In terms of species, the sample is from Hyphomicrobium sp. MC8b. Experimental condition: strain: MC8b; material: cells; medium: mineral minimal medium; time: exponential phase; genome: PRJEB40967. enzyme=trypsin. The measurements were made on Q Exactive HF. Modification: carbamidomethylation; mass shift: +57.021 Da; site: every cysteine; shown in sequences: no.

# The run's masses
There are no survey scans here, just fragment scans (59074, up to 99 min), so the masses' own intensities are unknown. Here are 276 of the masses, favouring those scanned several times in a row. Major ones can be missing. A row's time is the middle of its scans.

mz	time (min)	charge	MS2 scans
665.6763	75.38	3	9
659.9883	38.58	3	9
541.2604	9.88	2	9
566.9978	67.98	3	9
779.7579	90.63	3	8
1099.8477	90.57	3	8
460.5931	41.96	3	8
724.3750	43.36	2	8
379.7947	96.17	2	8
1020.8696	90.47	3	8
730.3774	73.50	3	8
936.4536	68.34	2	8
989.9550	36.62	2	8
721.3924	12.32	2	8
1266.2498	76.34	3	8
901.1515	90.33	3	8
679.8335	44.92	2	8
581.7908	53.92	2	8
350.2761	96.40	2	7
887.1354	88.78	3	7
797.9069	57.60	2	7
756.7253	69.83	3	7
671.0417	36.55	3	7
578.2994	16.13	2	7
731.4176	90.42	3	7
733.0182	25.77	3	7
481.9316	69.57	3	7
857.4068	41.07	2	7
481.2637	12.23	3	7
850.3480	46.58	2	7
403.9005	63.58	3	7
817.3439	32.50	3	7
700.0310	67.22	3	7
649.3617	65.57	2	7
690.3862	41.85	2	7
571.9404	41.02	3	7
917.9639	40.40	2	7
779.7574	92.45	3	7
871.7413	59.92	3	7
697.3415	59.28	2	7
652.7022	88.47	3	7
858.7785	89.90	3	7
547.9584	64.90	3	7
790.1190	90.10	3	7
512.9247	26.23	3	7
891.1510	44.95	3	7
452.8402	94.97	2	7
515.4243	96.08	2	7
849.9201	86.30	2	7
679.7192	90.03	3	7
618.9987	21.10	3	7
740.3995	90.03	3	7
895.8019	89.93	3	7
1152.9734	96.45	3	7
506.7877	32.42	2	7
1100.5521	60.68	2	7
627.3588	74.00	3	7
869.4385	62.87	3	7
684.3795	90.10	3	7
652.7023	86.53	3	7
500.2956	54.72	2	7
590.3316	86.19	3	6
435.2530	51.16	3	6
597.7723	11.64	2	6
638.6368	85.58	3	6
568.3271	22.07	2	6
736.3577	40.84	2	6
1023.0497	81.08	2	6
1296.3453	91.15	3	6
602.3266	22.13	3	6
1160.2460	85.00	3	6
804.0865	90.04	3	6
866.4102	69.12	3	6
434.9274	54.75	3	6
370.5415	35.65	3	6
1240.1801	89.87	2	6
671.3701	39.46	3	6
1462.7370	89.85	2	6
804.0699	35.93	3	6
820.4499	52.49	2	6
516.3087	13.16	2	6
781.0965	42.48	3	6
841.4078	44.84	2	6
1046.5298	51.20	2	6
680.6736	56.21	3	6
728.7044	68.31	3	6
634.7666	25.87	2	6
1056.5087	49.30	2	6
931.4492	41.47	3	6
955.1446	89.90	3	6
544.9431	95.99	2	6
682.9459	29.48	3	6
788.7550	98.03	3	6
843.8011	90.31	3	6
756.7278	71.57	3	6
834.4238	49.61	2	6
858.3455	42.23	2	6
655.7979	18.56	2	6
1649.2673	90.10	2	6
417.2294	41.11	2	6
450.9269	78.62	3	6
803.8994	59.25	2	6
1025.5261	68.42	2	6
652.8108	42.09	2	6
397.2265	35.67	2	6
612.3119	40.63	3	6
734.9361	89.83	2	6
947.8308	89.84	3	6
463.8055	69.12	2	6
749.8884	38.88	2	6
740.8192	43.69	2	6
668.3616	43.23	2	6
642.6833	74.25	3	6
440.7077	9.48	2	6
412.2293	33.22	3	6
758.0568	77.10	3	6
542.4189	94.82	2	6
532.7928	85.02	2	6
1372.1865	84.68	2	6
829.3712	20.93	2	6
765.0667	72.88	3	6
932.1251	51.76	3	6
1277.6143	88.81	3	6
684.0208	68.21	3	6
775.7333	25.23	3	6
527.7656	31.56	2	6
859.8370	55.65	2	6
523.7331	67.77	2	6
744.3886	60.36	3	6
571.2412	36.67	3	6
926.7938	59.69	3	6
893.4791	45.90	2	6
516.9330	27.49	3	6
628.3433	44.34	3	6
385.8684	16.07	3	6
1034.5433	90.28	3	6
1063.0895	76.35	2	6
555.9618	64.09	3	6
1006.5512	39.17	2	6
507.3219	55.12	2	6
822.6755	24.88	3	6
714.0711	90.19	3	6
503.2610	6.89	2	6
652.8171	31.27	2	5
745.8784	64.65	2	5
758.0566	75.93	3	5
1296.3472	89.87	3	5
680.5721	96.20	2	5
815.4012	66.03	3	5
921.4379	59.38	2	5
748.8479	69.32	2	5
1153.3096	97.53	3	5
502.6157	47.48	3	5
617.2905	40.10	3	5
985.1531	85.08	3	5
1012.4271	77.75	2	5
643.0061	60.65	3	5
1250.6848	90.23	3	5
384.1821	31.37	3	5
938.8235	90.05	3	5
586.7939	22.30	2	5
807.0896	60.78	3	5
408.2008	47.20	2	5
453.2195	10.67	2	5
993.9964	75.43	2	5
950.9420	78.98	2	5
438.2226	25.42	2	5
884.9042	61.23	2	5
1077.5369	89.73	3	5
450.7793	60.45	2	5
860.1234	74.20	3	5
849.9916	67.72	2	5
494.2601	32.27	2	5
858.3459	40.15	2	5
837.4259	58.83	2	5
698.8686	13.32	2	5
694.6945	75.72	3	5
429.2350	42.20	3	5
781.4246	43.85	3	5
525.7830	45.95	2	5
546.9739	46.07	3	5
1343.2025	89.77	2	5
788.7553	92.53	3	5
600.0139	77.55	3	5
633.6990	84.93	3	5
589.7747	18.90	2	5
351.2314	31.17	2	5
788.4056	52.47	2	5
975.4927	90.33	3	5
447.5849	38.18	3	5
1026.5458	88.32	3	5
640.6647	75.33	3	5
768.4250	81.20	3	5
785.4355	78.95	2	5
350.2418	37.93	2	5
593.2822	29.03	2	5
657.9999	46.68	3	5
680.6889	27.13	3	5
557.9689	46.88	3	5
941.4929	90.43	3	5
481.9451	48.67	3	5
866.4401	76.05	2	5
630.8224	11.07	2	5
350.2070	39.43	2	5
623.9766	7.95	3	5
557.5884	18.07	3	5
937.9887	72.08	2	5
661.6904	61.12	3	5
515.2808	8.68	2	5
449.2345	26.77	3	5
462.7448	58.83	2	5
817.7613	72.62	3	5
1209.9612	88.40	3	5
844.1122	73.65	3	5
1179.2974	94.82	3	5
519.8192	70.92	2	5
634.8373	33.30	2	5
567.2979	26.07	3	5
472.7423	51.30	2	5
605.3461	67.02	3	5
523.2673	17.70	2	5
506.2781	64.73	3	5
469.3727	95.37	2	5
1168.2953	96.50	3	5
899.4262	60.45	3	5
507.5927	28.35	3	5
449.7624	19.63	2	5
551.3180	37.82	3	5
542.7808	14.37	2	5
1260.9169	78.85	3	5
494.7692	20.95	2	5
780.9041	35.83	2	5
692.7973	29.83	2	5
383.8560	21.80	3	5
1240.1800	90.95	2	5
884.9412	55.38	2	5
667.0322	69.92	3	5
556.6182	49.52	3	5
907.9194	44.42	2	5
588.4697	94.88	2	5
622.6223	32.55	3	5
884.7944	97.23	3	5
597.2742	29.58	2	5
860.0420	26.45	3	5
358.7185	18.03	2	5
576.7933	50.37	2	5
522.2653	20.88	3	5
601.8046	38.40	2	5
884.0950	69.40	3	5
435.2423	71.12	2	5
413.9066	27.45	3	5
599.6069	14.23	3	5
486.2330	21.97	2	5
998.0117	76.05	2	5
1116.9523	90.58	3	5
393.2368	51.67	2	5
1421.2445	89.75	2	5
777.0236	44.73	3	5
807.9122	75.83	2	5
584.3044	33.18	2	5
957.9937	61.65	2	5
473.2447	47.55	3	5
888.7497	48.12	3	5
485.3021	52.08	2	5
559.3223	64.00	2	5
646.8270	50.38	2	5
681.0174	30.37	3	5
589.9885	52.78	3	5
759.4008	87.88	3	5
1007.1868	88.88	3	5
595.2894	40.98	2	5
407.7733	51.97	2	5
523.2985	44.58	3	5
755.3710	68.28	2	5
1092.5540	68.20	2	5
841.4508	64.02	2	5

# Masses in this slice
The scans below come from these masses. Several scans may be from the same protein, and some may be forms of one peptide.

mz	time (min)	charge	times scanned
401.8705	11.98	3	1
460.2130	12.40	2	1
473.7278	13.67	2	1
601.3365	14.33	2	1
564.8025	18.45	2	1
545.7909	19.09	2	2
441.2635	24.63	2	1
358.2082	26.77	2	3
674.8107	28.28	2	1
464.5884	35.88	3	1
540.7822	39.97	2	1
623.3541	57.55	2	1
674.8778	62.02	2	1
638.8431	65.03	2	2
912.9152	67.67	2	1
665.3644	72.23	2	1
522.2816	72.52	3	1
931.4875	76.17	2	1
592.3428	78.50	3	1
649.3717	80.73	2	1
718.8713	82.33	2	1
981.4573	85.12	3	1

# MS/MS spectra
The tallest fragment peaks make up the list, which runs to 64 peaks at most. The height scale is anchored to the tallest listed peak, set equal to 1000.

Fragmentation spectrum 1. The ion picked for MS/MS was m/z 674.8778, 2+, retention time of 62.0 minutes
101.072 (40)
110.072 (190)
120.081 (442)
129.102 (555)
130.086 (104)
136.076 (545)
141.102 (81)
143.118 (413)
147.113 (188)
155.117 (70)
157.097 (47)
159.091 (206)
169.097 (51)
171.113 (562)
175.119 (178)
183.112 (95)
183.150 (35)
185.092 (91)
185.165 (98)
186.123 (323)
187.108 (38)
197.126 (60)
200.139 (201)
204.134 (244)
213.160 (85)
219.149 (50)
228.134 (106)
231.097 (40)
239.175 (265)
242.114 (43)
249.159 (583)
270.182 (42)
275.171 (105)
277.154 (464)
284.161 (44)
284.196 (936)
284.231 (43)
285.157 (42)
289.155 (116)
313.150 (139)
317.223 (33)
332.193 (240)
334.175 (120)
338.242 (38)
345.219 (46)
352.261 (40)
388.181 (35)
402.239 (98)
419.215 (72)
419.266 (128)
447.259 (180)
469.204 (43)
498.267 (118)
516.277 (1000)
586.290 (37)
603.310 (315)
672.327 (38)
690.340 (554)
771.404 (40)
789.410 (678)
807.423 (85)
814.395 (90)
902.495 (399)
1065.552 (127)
Fragment matches:
* 147.113 = y1
* 204.134 = y2
* 275.171 = y3
* 332.193 = y4
* 516.277 = y6
* 603.310 = y7
* 690.340 = y8
* 789.410 = y9
* 902.495 = y10
* 1065.552 = y11
* 171.113 = b2
* 284.196 = b3
* 447.259 = b4
* 129.102 = y1-H2O
* 130.086 = y1-NH3
* 186.123 = y2-H2O
* 187.108 = y2-NH3
* 498.267 = y6-H2O
* 672.327 = y8-H2O
* 771.404 = y9-H2O
* 143.118 = a2
* 419.266 = a4
* 157.097 = internal-SP-CO
* 185.092 = internal-SP
* 185.165 = internal-IV-CO
* 213.160 = internal-IV
* 242.114 = internal-PSG
* 249.159 = internal-LY-CO
* 277.154 = internal-LY
* 313.150 = internal-PSGA
* 136.076 = Imm-Y
Suggested sequence: GLLYIVSSPSGAGK
Confidence: 0.99

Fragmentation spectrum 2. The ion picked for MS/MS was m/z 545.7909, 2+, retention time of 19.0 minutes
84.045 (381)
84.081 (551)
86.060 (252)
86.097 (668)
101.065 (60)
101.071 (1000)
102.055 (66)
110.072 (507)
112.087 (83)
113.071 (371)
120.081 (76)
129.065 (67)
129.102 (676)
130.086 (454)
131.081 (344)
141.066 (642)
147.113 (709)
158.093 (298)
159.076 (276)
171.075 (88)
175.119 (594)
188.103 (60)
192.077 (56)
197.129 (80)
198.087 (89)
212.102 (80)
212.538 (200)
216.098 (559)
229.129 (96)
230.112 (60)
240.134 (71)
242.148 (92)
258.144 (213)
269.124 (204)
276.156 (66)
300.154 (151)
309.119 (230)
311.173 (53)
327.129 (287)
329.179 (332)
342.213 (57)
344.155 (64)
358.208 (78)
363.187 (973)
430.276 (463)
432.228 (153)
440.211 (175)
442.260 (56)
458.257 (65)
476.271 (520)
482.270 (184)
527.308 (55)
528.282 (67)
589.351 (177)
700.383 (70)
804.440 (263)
Fragment matches:
* 147.113 = y1
* 276.156 = y2
* 363.187 = y3
* 476.271 = y4
* 589.351 = y5
* 804.440 = y7
* 159.076 = b2
* 129.102 = y1-H2O
* 130.086 = y1-NH3
* 258.144 = y2-H2O
* 458.257 = y4-H2O
* 700.383 = y6-NH3
* 141.066 = b2-H2O
* 269.124 = b3-H2O
* 131.081 = a2
* 311.173 = internal-SQL-H2O
* 329.179 = internal-SQL
* 344.155 = internal-QSQ
* 84.045 = Imm-E-H2O
* 84.081 = Imm-K-NH3
* 86.097 = Imm-L/I
* 101.071 = Imm-Q
* 102.055 = Imm-E
Suggested sequence: GTQSQLISEK
Confidence: 0.99

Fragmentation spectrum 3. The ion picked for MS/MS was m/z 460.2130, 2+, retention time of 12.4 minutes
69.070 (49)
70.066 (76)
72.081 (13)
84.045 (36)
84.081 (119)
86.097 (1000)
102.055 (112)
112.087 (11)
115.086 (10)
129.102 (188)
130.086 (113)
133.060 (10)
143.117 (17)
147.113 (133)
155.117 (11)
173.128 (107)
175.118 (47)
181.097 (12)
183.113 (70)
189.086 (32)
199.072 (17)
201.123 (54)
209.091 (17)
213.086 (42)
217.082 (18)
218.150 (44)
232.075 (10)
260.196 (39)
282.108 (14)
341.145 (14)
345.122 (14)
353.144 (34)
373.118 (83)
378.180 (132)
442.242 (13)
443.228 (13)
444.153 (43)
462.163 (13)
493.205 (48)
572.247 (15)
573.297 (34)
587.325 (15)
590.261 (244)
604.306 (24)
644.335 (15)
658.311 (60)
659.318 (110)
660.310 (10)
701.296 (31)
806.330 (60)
Fragment matches:
* 147.113 = y1
* 218.150 = y2
* 378.180 = y3
* 493.205 = y4
* 590.261 = y5
* 806.330 = y7
* 201.123 = b2
* 129.102 = y1-H2O
* 130.086 = y1-NH3
* 572.247 = y5-H2O
* 701.296 = y6-H2O
* 183.113 = b2-H2O
* 173.128 = a2
* 189.086 = internal-SE-CO
* 199.072 = internal-SE-H2O
* 213.086 = internal-PD
* 217.082 = internal-SE
* 232.075 = internal-CA
* 373.118 = internal-PDC
* 444.153 = internal-PDCA
* 70.066 = Imm-P
* 84.045 = Imm-E-H2O
* 84.081 = Imm-K-NH3
* 86.097 = Imm-L/I
* 102.055 = Imm-E
Suggested sequence: ISEPDCAK
Confidence: 0.99

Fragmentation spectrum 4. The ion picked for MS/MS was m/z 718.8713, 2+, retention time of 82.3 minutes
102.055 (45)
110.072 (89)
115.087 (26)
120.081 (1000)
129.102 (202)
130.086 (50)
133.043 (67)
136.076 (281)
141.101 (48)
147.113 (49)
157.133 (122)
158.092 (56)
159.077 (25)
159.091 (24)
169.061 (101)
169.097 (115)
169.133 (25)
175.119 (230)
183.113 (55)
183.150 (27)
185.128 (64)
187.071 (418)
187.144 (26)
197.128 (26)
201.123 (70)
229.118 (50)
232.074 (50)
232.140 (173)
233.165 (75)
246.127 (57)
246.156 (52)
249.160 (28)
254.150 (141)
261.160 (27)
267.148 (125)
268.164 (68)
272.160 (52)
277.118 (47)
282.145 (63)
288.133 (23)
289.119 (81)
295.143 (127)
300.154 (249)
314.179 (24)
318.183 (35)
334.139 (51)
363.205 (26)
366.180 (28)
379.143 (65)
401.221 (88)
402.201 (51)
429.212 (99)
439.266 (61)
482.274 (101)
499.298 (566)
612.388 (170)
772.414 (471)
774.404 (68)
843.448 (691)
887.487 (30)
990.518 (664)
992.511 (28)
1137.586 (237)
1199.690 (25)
Fragment matches:
* 175.119 = y1
* 232.140 = y2
* 499.298 = y5
* 612.388 = y6
* 772.414 = y7
* 843.448 = y8
* 990.518 = y9
* 1137.586 = y10
* 187.071 = b2
* 300.154 = b3
* 158.092 = y1-NH3
* 314.179 = y3-NH3
* 482.274 = y5-NH3
* 169.061 = b2-H2O
* 282.145 = b3-H2O
* 429.212 = b4-H2O
* 102.055 = a1
* 159.077 = a2
* 272.160 = a3
* 141.101 = internal-PA-CO
* 169.097 = internal-PA
* 232.074 = internal-AC
* 233.165 = internal-LF-CO
* 261.160 = internal-LF
* 267.148 = internal-FF-CO
* 268.164 = internal-PAV
* 295.143 = internal-FF
* 318.183 = internal-GLF
* 366.180 = internal-FFA
* 379.143 = internal-FAC
* 120.081 = Imm-F
* 133.043 = Imm-C(cam)
Suggested sequence: EGLFFACLPAVGR
Confidence: 0.99

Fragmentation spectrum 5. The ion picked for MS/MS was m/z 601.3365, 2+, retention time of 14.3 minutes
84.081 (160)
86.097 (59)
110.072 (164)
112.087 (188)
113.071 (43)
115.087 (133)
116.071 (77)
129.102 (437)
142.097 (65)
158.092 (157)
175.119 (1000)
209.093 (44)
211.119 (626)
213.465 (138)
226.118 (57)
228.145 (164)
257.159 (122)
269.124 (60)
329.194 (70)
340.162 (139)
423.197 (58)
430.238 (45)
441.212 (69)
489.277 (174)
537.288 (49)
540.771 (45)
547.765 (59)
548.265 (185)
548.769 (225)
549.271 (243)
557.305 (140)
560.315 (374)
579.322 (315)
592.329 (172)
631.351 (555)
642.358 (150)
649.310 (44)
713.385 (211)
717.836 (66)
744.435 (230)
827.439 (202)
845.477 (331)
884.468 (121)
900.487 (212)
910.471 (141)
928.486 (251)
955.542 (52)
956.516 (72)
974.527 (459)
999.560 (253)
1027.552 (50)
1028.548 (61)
Fragment matches:
* 175.119 = y1
* 489.277 = y5
* 560.315 = y6
* 631.351 = y7
* 744.435 = y8
* 845.477 = y9
* 974.527 = y10
* 228.145 = b2
* 642.358 = b6
* 827.439 = b9
* 928.486 = b10
* 1027.552 = b11
* 158.092 = y1-NH3
* 257.159 = y2-NH3
* 956.516 = y10-H2O
* 557.305 = y11-NH3++
* 211.119 = b2-NH3
* 340.162 = b3-NH3
* 441.212 = b4-NH3
* 910.471 = b10-H2O
* 329.194 = a3
* 900.487 = a10
* 999.560 = a11
* 592.329 = prec-H2O++
* 86.097 = Imm-L/I
* 112.087 = Imm-R-NH3
* 1028.548 = b11 iso1
Suggested sequence: ARETIAAGGTVR
Confidence: 0.65
Runners-up: ARETLAAGGTVR, probability 0.35

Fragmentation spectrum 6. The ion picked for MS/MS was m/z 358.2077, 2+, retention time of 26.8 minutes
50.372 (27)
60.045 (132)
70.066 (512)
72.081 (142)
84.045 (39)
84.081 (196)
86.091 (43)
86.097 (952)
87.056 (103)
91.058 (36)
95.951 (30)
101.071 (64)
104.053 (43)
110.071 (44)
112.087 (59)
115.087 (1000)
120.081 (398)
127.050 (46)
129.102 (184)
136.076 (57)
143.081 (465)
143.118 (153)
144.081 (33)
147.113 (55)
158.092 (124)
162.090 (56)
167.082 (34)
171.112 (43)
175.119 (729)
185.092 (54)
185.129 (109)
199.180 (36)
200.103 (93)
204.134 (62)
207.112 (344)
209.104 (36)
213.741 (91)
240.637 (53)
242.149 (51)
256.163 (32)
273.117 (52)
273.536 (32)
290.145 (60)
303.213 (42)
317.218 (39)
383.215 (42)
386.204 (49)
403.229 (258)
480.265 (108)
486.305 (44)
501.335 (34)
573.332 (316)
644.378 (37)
Fragment matches:
* 175.119 = y1
* 290.145 = y2
* 403.229 = y3
* 573.332 = y5
* 143.081 = b2
* 200.103 = b3
* 158.092 = y1-NH3
* 273.117 = y2-NH3
* 386.204 = y3-NH3
* 115.087 = a2
* 143.118 = internal-GL-CO
* 171.112 = internal-GL
* 242.149 = internal-AGL
* 86.097 = Imm-L/I
* 112.087 = Imm-R-NH3
Suggested sequence: AAGLLDR
Confidence: 0.99

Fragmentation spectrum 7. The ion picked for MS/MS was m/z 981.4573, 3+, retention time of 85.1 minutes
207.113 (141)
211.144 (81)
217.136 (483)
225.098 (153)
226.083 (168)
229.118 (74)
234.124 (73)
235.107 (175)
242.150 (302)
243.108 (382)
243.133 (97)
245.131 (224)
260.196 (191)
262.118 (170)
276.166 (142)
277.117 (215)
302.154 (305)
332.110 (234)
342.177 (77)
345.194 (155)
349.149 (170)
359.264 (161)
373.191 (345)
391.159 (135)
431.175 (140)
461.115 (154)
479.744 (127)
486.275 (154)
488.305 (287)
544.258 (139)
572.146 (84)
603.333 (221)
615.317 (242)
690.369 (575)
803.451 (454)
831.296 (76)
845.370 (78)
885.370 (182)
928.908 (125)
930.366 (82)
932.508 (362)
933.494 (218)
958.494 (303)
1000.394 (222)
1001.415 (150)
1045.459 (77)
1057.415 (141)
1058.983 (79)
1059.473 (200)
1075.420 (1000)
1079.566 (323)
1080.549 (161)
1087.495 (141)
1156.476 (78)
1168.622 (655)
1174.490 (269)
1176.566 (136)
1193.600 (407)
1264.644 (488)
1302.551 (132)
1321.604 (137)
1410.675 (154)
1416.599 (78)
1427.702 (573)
Fragment matches:
* 260.196 = y2
* 359.264 = y3
* 488.305 = y4
* 603.333 = y5
* 690.369 = y6
* 803.451 = y7
* 1079.566 = y9
* 1193.600 = y10
* 1264.644 = y11
* 245.131 = b2
* 1176.566 = y10-NH3
* 217.136 = a2
* 332.110 = internal-SDE
* 391.159 = internal-NFE
* 431.175 = internal-SDEV
* 461.115 = internal-DDDD
Suggested sequence: MLAALEDDDDVQN[Deamidated]VFANFEISDEVLK as its M+1 isotope
Confidence: 0.70
Runners-up: MLAALEDDDDVQ[Deamidated]NVFANFEISDEVLK as its M+1 isotope, probability 0.15; MLAALEDDDDVQNVFANFEISDEVLK as its M+2 isotope, probability 0.05

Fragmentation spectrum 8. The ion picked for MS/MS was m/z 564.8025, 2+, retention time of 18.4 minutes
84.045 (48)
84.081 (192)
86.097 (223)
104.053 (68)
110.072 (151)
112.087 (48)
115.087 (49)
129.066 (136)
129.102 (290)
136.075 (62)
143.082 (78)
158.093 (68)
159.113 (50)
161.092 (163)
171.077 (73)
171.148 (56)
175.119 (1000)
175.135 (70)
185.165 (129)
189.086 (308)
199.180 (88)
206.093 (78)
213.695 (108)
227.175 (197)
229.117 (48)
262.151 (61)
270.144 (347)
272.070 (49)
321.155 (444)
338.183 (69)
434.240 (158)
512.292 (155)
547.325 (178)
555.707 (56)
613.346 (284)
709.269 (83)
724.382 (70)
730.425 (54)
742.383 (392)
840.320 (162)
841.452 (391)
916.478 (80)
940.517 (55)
Fragment matches:
* 175.119 = y1
* 262.151 = y2
* 512.292 = y4
* 613.346 = y5
* 742.383 = y6
* 841.452 = y7
* 940.517 = y8
* 189.086 = b2
* 434.240 = b8++
* 158.093 = y1-NH3
* 724.382 = y6-H2O
* 171.077 = b2-H2O
* 270.144 = b3-H2O
* 161.092 = a2
* 229.117 = internal-VE
* 338.183 = internal-HIS
* 84.045 = Imm-E-H2O
* 86.097 = Imm-L/I
* 110.072 = Imm-H
* 112.087 = Imm-R-NH3
Suggested sequence: TSVVETHISR
Confidence: 0.99

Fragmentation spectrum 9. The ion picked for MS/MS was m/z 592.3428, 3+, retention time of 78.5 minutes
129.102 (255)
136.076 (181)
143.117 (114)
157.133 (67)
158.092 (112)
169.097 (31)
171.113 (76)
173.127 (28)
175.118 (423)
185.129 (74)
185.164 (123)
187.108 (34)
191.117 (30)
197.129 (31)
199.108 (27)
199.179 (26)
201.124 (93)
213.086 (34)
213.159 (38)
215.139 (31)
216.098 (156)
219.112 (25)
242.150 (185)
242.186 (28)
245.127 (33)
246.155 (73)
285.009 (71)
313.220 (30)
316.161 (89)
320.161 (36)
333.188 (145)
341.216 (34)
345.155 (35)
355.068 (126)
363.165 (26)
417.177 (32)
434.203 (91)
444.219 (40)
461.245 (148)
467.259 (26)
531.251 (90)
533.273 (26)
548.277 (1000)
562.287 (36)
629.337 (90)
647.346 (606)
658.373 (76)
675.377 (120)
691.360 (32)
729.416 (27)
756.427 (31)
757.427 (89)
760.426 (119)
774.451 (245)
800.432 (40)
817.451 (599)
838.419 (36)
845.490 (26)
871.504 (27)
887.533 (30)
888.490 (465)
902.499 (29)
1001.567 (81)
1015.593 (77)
Fragment matches:
* 175.118 = y1
* 246.155 = y2
* 333.188 = y3
* 461.245 = y4
* 548.277 = y5
* 647.346 = y6
* 760.426 = y7
* 817.451 = y8
* 888.490 = y9
* 1001.567 = y10
* 242.186 = b2
* 675.377 = b6
* 774.451 = b7
* 887.533 = b8
* 1015.593 = b10
* 158.092 = y1-NH3
* 316.161 = y3-NH3
* 444.219 = y4-NH3
* 531.251 = y5-NH3
* 629.337 = y6-H2O
* 800.432 = y8-NH3
* 757.427 = b7-NH3
* 143.117 = internal-AV-CO
* 157.133 = internal-IA-CO
* 169.097 = internal-VS-H2O
* 171.113 = internal-AV
* 185.129 = internal-IA
* 185.164 = internal-VI-CO
* 187.108 = internal-VS
* 191.117 = internal-FA-CO
* 213.159 = internal-VI
* 216.098 = internal-NT
* 219.112 = internal-FA
* 242.150 = internal-IAG
* 320.161 = internal-TFA
* 341.216 = internal-VIAG
* 345.155 = internal-NTF-H2O
* 363.165 = internal-NTF
* 434.203 = internal-NTFA
Suggested sequence: LKNTFAVIAGLVSQSAR
Confidence: 0.98

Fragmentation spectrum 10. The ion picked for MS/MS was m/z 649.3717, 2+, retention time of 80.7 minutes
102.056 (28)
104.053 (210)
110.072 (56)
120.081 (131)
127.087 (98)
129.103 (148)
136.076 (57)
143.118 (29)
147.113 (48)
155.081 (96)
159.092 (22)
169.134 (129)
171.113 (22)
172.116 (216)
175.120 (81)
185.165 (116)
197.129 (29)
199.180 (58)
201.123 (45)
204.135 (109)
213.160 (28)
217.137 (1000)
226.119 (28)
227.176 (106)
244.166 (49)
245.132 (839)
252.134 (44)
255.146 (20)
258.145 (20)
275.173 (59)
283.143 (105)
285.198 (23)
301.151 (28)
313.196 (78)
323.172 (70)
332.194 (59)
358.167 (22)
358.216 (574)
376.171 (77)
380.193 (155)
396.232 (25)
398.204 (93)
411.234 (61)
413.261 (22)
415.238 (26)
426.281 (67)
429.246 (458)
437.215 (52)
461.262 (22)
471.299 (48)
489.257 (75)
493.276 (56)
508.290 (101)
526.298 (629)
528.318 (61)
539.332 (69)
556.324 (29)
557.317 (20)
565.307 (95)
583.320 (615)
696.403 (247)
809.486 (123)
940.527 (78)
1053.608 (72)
Fragment matches:
* 147.113 = y1
* 204.135 = y2
* 275.173 = y3
* 332.194 = y4
* 429.246 = y5
* 526.298 = y6
* 583.320 = y7
* 696.403 = y8
* 809.486 = y9
* 940.527 = y10
* 1053.608 = y11
* 245.132 = b2
* 358.216 = b3
* 489.257 = b4
* 129.103 = y1-H2O
* 258.145 = y3-NH3
* 217.137 = a2
* 461.262 = a4
* 127.087 = internal-GP-CO
* 143.118 = internal-LG-CO
* 155.081 = internal-GP
* 171.113 = internal-LG
* 199.180 = internal-IL-CO
* 226.119 = internal-PGA
* 227.176 = internal-IL
* 252.134 = internal-GPP
* 283.143 = internal-PGAG
* 323.172 = internal-PPGA
* 380.193 = internal-PPGAG
* 415.238 = internal-MLLG
* 471.299 = internal-ILML
* 104.053 = Imm-M
Suggested sequence: MILMLLGPPGAGK
Confidence: 0.99

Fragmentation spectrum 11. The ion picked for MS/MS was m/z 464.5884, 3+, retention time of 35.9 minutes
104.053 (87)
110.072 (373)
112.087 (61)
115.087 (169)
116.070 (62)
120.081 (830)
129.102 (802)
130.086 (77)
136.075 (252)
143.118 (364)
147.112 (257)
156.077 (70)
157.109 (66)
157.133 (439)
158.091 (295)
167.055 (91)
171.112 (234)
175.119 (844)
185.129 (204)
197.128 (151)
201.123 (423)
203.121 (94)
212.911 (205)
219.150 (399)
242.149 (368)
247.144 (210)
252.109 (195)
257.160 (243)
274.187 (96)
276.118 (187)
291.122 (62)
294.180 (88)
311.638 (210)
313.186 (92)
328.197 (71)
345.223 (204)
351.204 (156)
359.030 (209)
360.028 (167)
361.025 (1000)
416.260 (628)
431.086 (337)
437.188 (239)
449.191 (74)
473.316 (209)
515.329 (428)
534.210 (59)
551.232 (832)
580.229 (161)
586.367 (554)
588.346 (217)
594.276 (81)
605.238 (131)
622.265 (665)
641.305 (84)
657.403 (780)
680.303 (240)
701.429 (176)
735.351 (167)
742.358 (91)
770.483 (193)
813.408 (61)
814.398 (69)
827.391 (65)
Fragment matches:
* 175.119 = y1
* 274.187 = y2
* 345.223 = y3
* 416.260 = y4
* 515.329 = y5
* 586.367 = y6
* 657.403 = y7
* 770.483 = y8
* 252.109 = b2
* 437.188 = b4
* 551.232 = b5
* 276.118 = b5++
* 622.265 = b6
* 311.638 = b6++
* 735.351 = b7
* 157.109 = y1-H2O
* 158.091 = y1-NH3
* 257.160 = y2-NH3
* 328.197 = y3-NH3
* 291.122 = b3-H2O
* 534.210 = b5-NH3
* 605.238 = b6-NH3
* 594.276 = a6
* 143.118 = internal-AV-CO
* 157.133 = internal-AL-CO
* 171.112 = internal-AV
* 185.129 = internal-AL
* 242.149 = internal-AAV
* 313.186 = internal-AAVA
* 110.072 = Imm-H
* 112.087 = Imm-R-NH3
Suggested sequence: HNGQNALAAVAAVR
Confidence: 0.99

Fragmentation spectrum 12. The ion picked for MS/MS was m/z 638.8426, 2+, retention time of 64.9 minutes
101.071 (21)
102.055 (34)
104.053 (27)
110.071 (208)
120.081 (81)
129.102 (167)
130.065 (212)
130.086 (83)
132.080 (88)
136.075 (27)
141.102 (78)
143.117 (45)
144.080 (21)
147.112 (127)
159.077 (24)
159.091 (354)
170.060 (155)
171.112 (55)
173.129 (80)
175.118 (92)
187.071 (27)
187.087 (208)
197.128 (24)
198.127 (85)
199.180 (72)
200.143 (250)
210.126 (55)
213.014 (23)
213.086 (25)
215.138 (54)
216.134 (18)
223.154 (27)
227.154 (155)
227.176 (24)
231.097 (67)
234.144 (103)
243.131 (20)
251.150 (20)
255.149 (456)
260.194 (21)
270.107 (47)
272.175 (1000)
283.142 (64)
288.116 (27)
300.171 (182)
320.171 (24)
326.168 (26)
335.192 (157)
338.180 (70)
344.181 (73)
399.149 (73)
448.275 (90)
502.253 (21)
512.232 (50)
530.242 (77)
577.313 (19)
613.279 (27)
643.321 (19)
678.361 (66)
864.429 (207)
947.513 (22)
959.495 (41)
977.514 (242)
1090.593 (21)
Fragment matches: none
Suggested sequence: no reliable match

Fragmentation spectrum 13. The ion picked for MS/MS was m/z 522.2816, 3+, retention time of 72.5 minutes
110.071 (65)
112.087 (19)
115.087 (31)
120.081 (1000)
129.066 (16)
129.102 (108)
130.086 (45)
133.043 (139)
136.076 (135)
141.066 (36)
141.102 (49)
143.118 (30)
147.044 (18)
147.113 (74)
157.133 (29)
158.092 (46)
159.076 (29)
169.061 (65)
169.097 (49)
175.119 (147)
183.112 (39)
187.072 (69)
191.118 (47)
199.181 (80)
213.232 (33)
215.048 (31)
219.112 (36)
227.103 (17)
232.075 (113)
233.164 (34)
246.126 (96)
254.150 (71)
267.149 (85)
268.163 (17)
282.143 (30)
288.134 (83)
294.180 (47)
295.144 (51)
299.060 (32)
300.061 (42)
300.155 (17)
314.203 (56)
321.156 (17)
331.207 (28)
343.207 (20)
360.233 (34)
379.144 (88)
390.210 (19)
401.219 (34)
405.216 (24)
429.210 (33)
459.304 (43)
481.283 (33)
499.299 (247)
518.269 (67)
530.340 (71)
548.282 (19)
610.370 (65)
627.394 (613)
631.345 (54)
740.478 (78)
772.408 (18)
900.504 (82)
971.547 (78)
Compared with scan 4, the neutral mass is about 128.09 Da heavier. The peaks in common include that scan's b2 and b3. Moved by the same mass: that scan's y2 to 360.233 (y3 here), y5 to 627.394 (y6 here), y6 to 740.478 (y7 here), y7 to 900.504 (y8 here), y8 to 971.547 (y9 here).
Fragment matches:
* 147.113 = y1
* 360.233 = y3
* 459.304 = y4
* 530.340 = y5
* 627.394 = y6
* 314.203 = y6++
* 740.478 = y7
* 900.504 = y8
* 971.547 = y9
* 187.072 = b2
* 300.155 = b3
* 129.102 = y1-H2O
* 130.086 = y1-NH3
* 343.207 = y3-NH3
* 610.370 = y6-NH3
* 169.061 = b2-H2O
* 282.143 = b3-H2O
* 429.210 = b4-H2O
* 159.076 = a2
* 141.102 = internal-PA-CO
* 169.097 = internal-PA
* 191.118 = internal-FA-CO
* 219.112 = internal-FA
* 232.075 = internal-AC
* 267.149 = internal-FF-CO
* 295.144 = internal-FF
* 379.144 = internal-FAC
* 112.087 = Imm-R-NH3
* 120.081 = Imm-F
* 133.043 = Imm-C(cam)
Suggested sequence: EGLFFACLPAVGRK
Confidence: 0.99

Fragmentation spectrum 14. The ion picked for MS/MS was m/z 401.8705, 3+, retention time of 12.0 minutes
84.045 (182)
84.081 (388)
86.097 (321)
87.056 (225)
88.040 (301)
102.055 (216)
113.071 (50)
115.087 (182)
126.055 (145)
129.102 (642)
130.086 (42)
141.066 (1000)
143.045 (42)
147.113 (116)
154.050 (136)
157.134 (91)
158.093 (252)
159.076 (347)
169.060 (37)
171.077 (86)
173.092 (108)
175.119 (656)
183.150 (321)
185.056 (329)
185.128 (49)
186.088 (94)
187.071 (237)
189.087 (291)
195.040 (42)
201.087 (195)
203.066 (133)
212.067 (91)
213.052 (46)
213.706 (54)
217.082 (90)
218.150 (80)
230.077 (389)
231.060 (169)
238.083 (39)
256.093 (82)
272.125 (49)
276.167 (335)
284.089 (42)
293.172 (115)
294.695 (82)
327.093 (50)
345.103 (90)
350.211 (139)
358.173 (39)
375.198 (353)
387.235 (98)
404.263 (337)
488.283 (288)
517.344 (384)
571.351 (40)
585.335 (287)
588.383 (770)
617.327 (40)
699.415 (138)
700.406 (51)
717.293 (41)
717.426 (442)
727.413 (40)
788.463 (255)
Fragment matches:
* 175.119 = y1
* 276.167 = y2
* 404.263 = y3
* 517.344 = y4
* 588.383 = y5
* 294.695 = y5++
* 717.426 = y6
* 788.463 = y7
* 187.071 = b2
* 158.093 = y1-NH3
* 387.235 = y3-NH3
* 571.351 = y5-NH3
* 699.415 = y6-H2O
* 700.406 = y6-NH3
* 350.211 = y6-H2O++
* 169.060 = b2-H2O
* 284.089 = b3-H2O
* 159.076 = a2
* 272.125 = internal-AEA
* 345.103 = internal-DDN
* 84.045 = Imm-E-H2O
* 84.081 = Imm-K-NH3
* 86.097 = Imm-L/I
* 87.056 = Imm-N
* 88.040 = Imm-D
* 102.055 = Imm-E
Suggested sequence: ADDNAEALKTR
Confidence: 0.99

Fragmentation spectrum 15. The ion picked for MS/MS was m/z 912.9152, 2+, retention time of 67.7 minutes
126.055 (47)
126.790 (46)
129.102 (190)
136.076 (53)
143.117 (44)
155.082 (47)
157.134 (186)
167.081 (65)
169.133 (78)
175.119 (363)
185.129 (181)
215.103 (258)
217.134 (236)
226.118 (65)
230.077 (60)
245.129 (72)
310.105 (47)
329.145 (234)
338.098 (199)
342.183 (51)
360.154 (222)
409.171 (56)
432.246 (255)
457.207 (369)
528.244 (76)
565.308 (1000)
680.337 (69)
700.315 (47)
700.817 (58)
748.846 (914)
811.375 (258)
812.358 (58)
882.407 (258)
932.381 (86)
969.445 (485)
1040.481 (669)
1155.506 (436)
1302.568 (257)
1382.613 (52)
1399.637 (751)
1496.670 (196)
Fragment matches:
* 175.119 = y1
* 565.308 = y5
* 680.337 = y6
* 811.375 = y7
* 882.407 = y8
* 969.445 = y9
* 1040.481 = y10
* 1155.506 = y11
* 1302.568 = y12
* 1399.637 = y13
* 700.315 = y13++
* 1496.670 = y14
* 748.846 = y14++
* 215.103 = b2
* 329.145 = b3
* 1382.613 = y13-NH3
* 409.171 = b4-NH3
* 217.134 = internal-PF-CO
* 230.077 = internal-DN
* 245.129 = internal-PF
* 342.183 = internal-PPF
* 360.154 = internal-PFD
* 457.207 = internal-PPFD
* 528.244 = internal-PPFDA
* 136.076 = Imm-Y
* 700.817 = y13++ iso1
Suggested sequence: VDNPPFDASAMDGYAVR
Confidence: 0.99

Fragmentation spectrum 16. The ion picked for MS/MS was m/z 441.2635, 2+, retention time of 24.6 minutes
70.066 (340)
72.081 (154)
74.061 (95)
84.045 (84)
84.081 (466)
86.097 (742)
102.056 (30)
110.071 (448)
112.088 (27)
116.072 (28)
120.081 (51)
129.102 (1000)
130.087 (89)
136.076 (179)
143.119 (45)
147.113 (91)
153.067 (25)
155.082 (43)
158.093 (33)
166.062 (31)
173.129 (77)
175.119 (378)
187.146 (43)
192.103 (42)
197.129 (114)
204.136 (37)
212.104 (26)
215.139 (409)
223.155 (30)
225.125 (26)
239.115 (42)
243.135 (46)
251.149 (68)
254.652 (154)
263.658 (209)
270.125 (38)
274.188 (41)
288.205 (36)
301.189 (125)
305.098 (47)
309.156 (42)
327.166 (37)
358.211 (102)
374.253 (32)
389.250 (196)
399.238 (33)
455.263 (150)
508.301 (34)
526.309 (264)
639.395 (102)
Fragment matches:
* 175.119 = y1
* 288.205 = y2
* 389.250 = y3
* 526.309 = y4
* 263.658 = y4++
* 639.395 = y5
* 243.135 = b2
* 158.093 = y1-NH3
* 508.301 = y4-H2O
* 254.652 = y4-H2O++
* 225.125 = b2-H2O
* 102.056 = a1
* 215.139 = a2
* 223.155 = internal-IH-CO
* 239.115 = internal-HT
* 251.149 = internal-IH
* 74.061 = Imm-T
* 84.045 = Imm-E-H2O
* 86.097 = Imm-L/I
* 110.071 = Imm-H
* 112.088 = Imm-R-NH3
Suggested sequence: ELIHTIR
Confidence: 0.98

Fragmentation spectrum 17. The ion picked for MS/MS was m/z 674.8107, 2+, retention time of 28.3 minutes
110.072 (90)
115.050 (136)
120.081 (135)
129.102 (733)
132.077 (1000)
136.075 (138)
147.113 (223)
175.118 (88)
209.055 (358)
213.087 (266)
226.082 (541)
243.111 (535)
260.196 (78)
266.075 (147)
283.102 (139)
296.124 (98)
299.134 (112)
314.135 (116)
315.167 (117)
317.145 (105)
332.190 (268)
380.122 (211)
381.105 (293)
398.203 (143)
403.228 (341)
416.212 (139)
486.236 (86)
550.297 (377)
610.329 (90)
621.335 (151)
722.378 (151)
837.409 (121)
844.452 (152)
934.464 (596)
Fragment matches: none
Suggested sequence: no reliable match

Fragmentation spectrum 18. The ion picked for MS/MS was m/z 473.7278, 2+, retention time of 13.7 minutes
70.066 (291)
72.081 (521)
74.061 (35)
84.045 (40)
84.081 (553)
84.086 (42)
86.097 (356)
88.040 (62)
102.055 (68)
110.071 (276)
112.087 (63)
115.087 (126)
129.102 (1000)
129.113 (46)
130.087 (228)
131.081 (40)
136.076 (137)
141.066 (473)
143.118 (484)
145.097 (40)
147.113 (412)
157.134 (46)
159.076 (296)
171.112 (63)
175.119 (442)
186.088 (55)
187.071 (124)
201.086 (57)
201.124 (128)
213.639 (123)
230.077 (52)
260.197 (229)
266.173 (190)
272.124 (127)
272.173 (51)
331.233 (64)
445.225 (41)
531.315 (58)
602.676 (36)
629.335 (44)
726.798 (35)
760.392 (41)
Relative to scan 14, the neutral mass is about 257.15 Da lighter. Recurring here: scan 14's b2. Shifted by that mass: scan 14's y3 to 147.113 (y1 here), y4 to 260.197 (y2 here), y5 to 331.233 (y3 here), y7 to 531.315 (y5 here).
Fragment matches:
* 147.113 = y1
* 260.197 = y2
* 331.233 = y3
* 531.315 = y5
* 760.392 = y7
* 187.071 = b2
* 129.102 = y1-H2O
* 130.087 = y1-NH3
* 159.076 = a2
* 272.124 = internal-AEA
* 84.045 = Imm-E-H2O
* 84.081 = Imm-K-NH3
* 86.097 = Imm-L/I
* 88.040 = Imm-D
* 102.055 = Imm-E
Suggested sequence: ADDNAEALK
Confidence: 0.85
Runners-up: anything else, probability 0.15

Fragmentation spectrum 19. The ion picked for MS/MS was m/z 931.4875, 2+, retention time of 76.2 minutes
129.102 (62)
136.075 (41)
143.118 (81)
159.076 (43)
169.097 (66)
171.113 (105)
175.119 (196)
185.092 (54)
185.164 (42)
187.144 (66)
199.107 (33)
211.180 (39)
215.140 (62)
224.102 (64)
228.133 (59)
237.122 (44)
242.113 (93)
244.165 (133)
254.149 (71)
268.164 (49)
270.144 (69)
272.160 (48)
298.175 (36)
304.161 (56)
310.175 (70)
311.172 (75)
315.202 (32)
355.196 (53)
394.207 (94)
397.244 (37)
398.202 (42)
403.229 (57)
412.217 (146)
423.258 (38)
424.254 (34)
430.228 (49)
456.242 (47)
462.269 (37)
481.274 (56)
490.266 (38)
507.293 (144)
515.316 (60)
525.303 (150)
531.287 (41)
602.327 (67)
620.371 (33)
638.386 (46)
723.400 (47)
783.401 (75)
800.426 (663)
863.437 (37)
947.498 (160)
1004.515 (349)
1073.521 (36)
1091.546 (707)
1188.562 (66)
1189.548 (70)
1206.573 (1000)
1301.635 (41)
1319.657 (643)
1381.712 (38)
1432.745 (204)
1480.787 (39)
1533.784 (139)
Fragment matches: none
Suggested sequence: not identified

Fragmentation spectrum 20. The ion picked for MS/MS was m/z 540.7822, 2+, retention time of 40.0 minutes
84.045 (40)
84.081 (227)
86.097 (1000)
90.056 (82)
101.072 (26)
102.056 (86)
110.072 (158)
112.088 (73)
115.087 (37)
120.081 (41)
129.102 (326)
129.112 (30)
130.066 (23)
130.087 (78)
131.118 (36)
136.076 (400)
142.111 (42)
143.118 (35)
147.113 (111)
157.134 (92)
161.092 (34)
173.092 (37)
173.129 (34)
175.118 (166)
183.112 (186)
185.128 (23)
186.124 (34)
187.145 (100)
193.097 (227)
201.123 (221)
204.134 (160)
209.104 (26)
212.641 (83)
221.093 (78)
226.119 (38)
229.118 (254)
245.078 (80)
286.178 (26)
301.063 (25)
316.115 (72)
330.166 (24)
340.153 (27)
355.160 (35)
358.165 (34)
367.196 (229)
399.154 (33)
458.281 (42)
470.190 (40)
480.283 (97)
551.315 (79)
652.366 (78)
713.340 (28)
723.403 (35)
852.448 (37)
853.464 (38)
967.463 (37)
Fragment matches:
* 147.113 = y1
* 204.134 = y2
* 367.196 = y3
* 480.283 = y4
* 551.315 = y5
* 652.366 = y6
* 723.403 = y7
* 852.448 = y8
* 967.463 = y9
* 229.118 = b2
* 358.165 = b3
* 129.102 = y1-H2O
* 130.087 = y1-NH3
* 186.124 = y2-H2O
* 340.153 = b3-H2O
* 201.123 = a2
* 330.166 = a3
* 157.134 = internal-AL-CO
* 173.092 = internal-AT
* 185.128 = internal-AL
* 193.097 = internal-YG-CO
* 221.093 = internal-YG
* 245.078 = internal-DE
* 286.178 = internal-TAL
* 316.115 = internal-DEA
* 84.045 = Imm-E-H2O
* 84.081 = Imm-K-NH3
* 86.097 = Imm-L/I
* 102.056 = Imm-E
* 136.076 = Imm-Y
Suggested sequence: LDEATALYGK
Confidence: 0.99

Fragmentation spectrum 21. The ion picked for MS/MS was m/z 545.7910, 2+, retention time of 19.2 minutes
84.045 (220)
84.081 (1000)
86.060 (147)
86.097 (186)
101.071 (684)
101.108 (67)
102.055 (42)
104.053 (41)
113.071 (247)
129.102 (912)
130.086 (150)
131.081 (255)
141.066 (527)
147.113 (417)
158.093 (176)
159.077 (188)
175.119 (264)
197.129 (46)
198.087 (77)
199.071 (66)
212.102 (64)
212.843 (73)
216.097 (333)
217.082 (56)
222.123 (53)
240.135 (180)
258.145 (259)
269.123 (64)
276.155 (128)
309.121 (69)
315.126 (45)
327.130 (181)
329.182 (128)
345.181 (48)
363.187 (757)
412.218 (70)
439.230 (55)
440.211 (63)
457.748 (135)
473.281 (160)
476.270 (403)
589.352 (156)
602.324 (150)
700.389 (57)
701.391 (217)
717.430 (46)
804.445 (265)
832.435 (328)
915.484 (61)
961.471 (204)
Same precursor as scan 2 and at about the same time. Shared peaks include that scan's b2, y1, y2, y3, y4, y5 and y7.
Fragment matches:
* 147.113 = y1
* 276.155 = y2
* 363.187 = y3
* 476.270 = y4
* 589.352 = y5
* 804.445 = y7
* 159.077 = b2
* 129.102 = y1-H2O
* 130.086 = y1-NH3
* 258.145 = y2-H2O
* 700.389 = y6-NH3
* 915.484 = y8-NH3
* 457.748 = y8-H2O++
* 141.066 = b2-H2O
* 269.123 = b3-H2O
* 131.081 = a2
* 329.182 = internal-SQL
* 84.045 = Imm-E-H2O
* 84.081 = Imm-K-NH3
* 86.097 = Imm-L/I
* 101.071 = Imm-Q
* 101.108 = Imm-K
* 102.055 = Imm-E
Suggested sequence: GTQSQLISEK
Confidence: 0.99
Apparently also in the isolation window: KEMVEANLR/2 at m/z 545.29, with y1 175.119, y4 473.281, y5 602.324, y6 701.391, y7 832.435, y8 961.471

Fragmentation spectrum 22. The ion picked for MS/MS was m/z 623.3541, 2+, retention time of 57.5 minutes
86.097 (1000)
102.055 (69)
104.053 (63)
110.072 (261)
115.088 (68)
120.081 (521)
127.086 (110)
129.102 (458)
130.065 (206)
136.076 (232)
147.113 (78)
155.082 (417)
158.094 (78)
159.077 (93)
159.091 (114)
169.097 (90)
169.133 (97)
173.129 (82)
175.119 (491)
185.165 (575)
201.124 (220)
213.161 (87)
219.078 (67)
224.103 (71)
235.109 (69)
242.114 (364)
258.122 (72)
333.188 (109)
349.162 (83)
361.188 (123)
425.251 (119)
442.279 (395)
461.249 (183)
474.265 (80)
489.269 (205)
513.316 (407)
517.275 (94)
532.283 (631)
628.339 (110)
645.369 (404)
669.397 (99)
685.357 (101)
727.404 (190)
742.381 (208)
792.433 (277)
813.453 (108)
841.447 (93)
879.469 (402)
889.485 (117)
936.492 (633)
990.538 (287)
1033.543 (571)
Fragment matches:
* 175.119 = y1
* 333.188 = y3
* 461.249 = y4
* 532.283 = y5
* 645.369 = y6
* 792.433 = y7
* 879.469 = y8
* 936.492 = y9
* 1033.543 = y10
* 517.275 = y10++
* 213.161 = b2
* 158.094 = y1-NH3
* 628.339 = y6-NH3
* 185.165 = a2
* 127.086 = internal-PG-CO
* 155.082 = internal-PG
* 159.077 = internal-TG
* 224.103 = internal-PGS-H2O
* 235.109 = internal-SF
* 242.114 = internal-PGS
* 86.097 = Imm-L/I
* 120.081 = Imm-F
Suggested sequence: VIPGSFLAQTGR
Confidence: 0.99

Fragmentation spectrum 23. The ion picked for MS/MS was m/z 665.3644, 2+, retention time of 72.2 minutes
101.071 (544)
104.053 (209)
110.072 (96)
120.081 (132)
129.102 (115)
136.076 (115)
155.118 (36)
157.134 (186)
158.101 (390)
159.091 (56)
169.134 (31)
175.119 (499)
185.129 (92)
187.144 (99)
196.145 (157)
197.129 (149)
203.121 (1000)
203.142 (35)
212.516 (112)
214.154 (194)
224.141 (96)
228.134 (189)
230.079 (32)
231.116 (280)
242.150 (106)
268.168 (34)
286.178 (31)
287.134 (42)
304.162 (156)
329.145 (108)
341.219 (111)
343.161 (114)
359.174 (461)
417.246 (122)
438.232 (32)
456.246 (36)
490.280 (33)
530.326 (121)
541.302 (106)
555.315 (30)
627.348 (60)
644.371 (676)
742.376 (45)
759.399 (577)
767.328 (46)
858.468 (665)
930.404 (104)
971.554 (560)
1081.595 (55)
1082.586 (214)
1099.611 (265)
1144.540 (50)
Fragment matches:
* 175.119 = y1
* 304.162 = y2
* 417.246 = y3
* 530.326 = y4
* 644.371 = y5
* 759.399 = y6
* 858.468 = y7
* 971.554 = y8
* 1099.611 = y9
* 231.116 = b2
* 359.174 = b3
* 287.134 = y2-NH3
* 627.348 = y5-NH3
* 742.376 = y6-NH3
* 1081.595 = y9-H2O
* 1082.586 = y9-NH3
* 541.302 = y9-H2O++
* 203.121 = a2
* 214.154 = internal-QL-CO
* 228.134 = internal-VQ
* 230.079 = internal-DN
* 242.150 = internal-QL
* 329.145 = internal-VDN
* 341.219 = internal-VQL
* 343.161 = internal-DNL
* 456.246 = internal-QLVD
* 101.071 = Imm-Q
* 104.053 = Imm-M
Suggested sequence: MVQLVDNLIER
Confidence: 0.99

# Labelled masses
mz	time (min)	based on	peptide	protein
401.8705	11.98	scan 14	ADDNAEALKTR	adk
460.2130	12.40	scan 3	ISEPDCAK	adk
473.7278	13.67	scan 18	ADDNAEALK	adk
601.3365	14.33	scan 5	ARETIAAGGTVR (I or L uncertain)	adk
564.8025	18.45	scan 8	TSVVETHISR	Two-component system, OmpR family, response regulator (A0A1I7NS46)
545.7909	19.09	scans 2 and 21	GTQSQLISEK	a variant or close relative of adk
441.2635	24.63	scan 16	ELIHTIR	Two-component system, OmpR family, response regulator (A0A1I7NS46)
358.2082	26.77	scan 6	AAGLLDR	-
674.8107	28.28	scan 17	no label	-
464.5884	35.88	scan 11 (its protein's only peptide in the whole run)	HNGQNALAAVAAVR	murD (rests on one peptide)
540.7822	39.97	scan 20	LDEATALYGK	Aspartate/methionine/tyrosine aminotransferase (A0A1I7NSU7)
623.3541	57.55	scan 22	VIPGSFLAQTGR	Aspartate/methionine/tyrosine aminotransferase (A0A1I7NSU7)
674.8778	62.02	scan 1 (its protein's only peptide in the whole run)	GLLYIVSSPSGAGK	gmk (rests on one peptide)
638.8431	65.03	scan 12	no label	-
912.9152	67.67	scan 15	VDNPPFDASAMDGYAVR	-
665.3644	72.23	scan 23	MVQLVDNLIER	histidine kinase (A0A1I7NDN2)
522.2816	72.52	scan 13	EGLFFACLPAVGRK	Aspartate/methionine/tyrosine aminotransferase (A0A1I7NSU7)
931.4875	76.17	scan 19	no label	-
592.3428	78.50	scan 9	LKNTFAVIAGLVSQSAR	histidine kinase (A0A1I7NDN2)
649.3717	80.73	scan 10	MILMLLGPPGAGK	adk
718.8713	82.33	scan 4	EGLFFACLPAVGR	Aspartate/methionine/tyrosine aminotransferase (A0A1I7NSU7)
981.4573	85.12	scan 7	MLAALEDDDDVQN[Deamidated]VFANFEISDEVLK as its M+1 isotope (uncertain)	-

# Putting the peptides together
- Scans 2, 3, 5, 10, 14, 18 and 21: 6 peptides of Adenylate kinase (adk, A0A1I7NCN8, Hyphomicrobium facile) or of its close relatives.
- Scans 4, 13, 20 and 22: 4 peptides of Aspartate/methionine/tyrosine aminotransferase (SAMN04488557_3293, A0A1I7NSU7, Hyphomicrobium facile). These scans cover residues 54-63, 105-118 and 359-370 of its 403 residues.
- Scans 8 and 16: 2 peptides of Two-component system, OmpR family, response regulator (SAMN04488557_3191, A0A1I7NS46, Hyphomicrobium facile). These scans cover residues 188-197 and 209-215 of its 225 residues.
- Scans 9 and 23: 2 peptides of histidine kinase (SAMN04488557_1678, A0A1I7NDN2, Hyphomicrobium facile). These scans cover residues 13-23 and 170-186 of its 365 residues.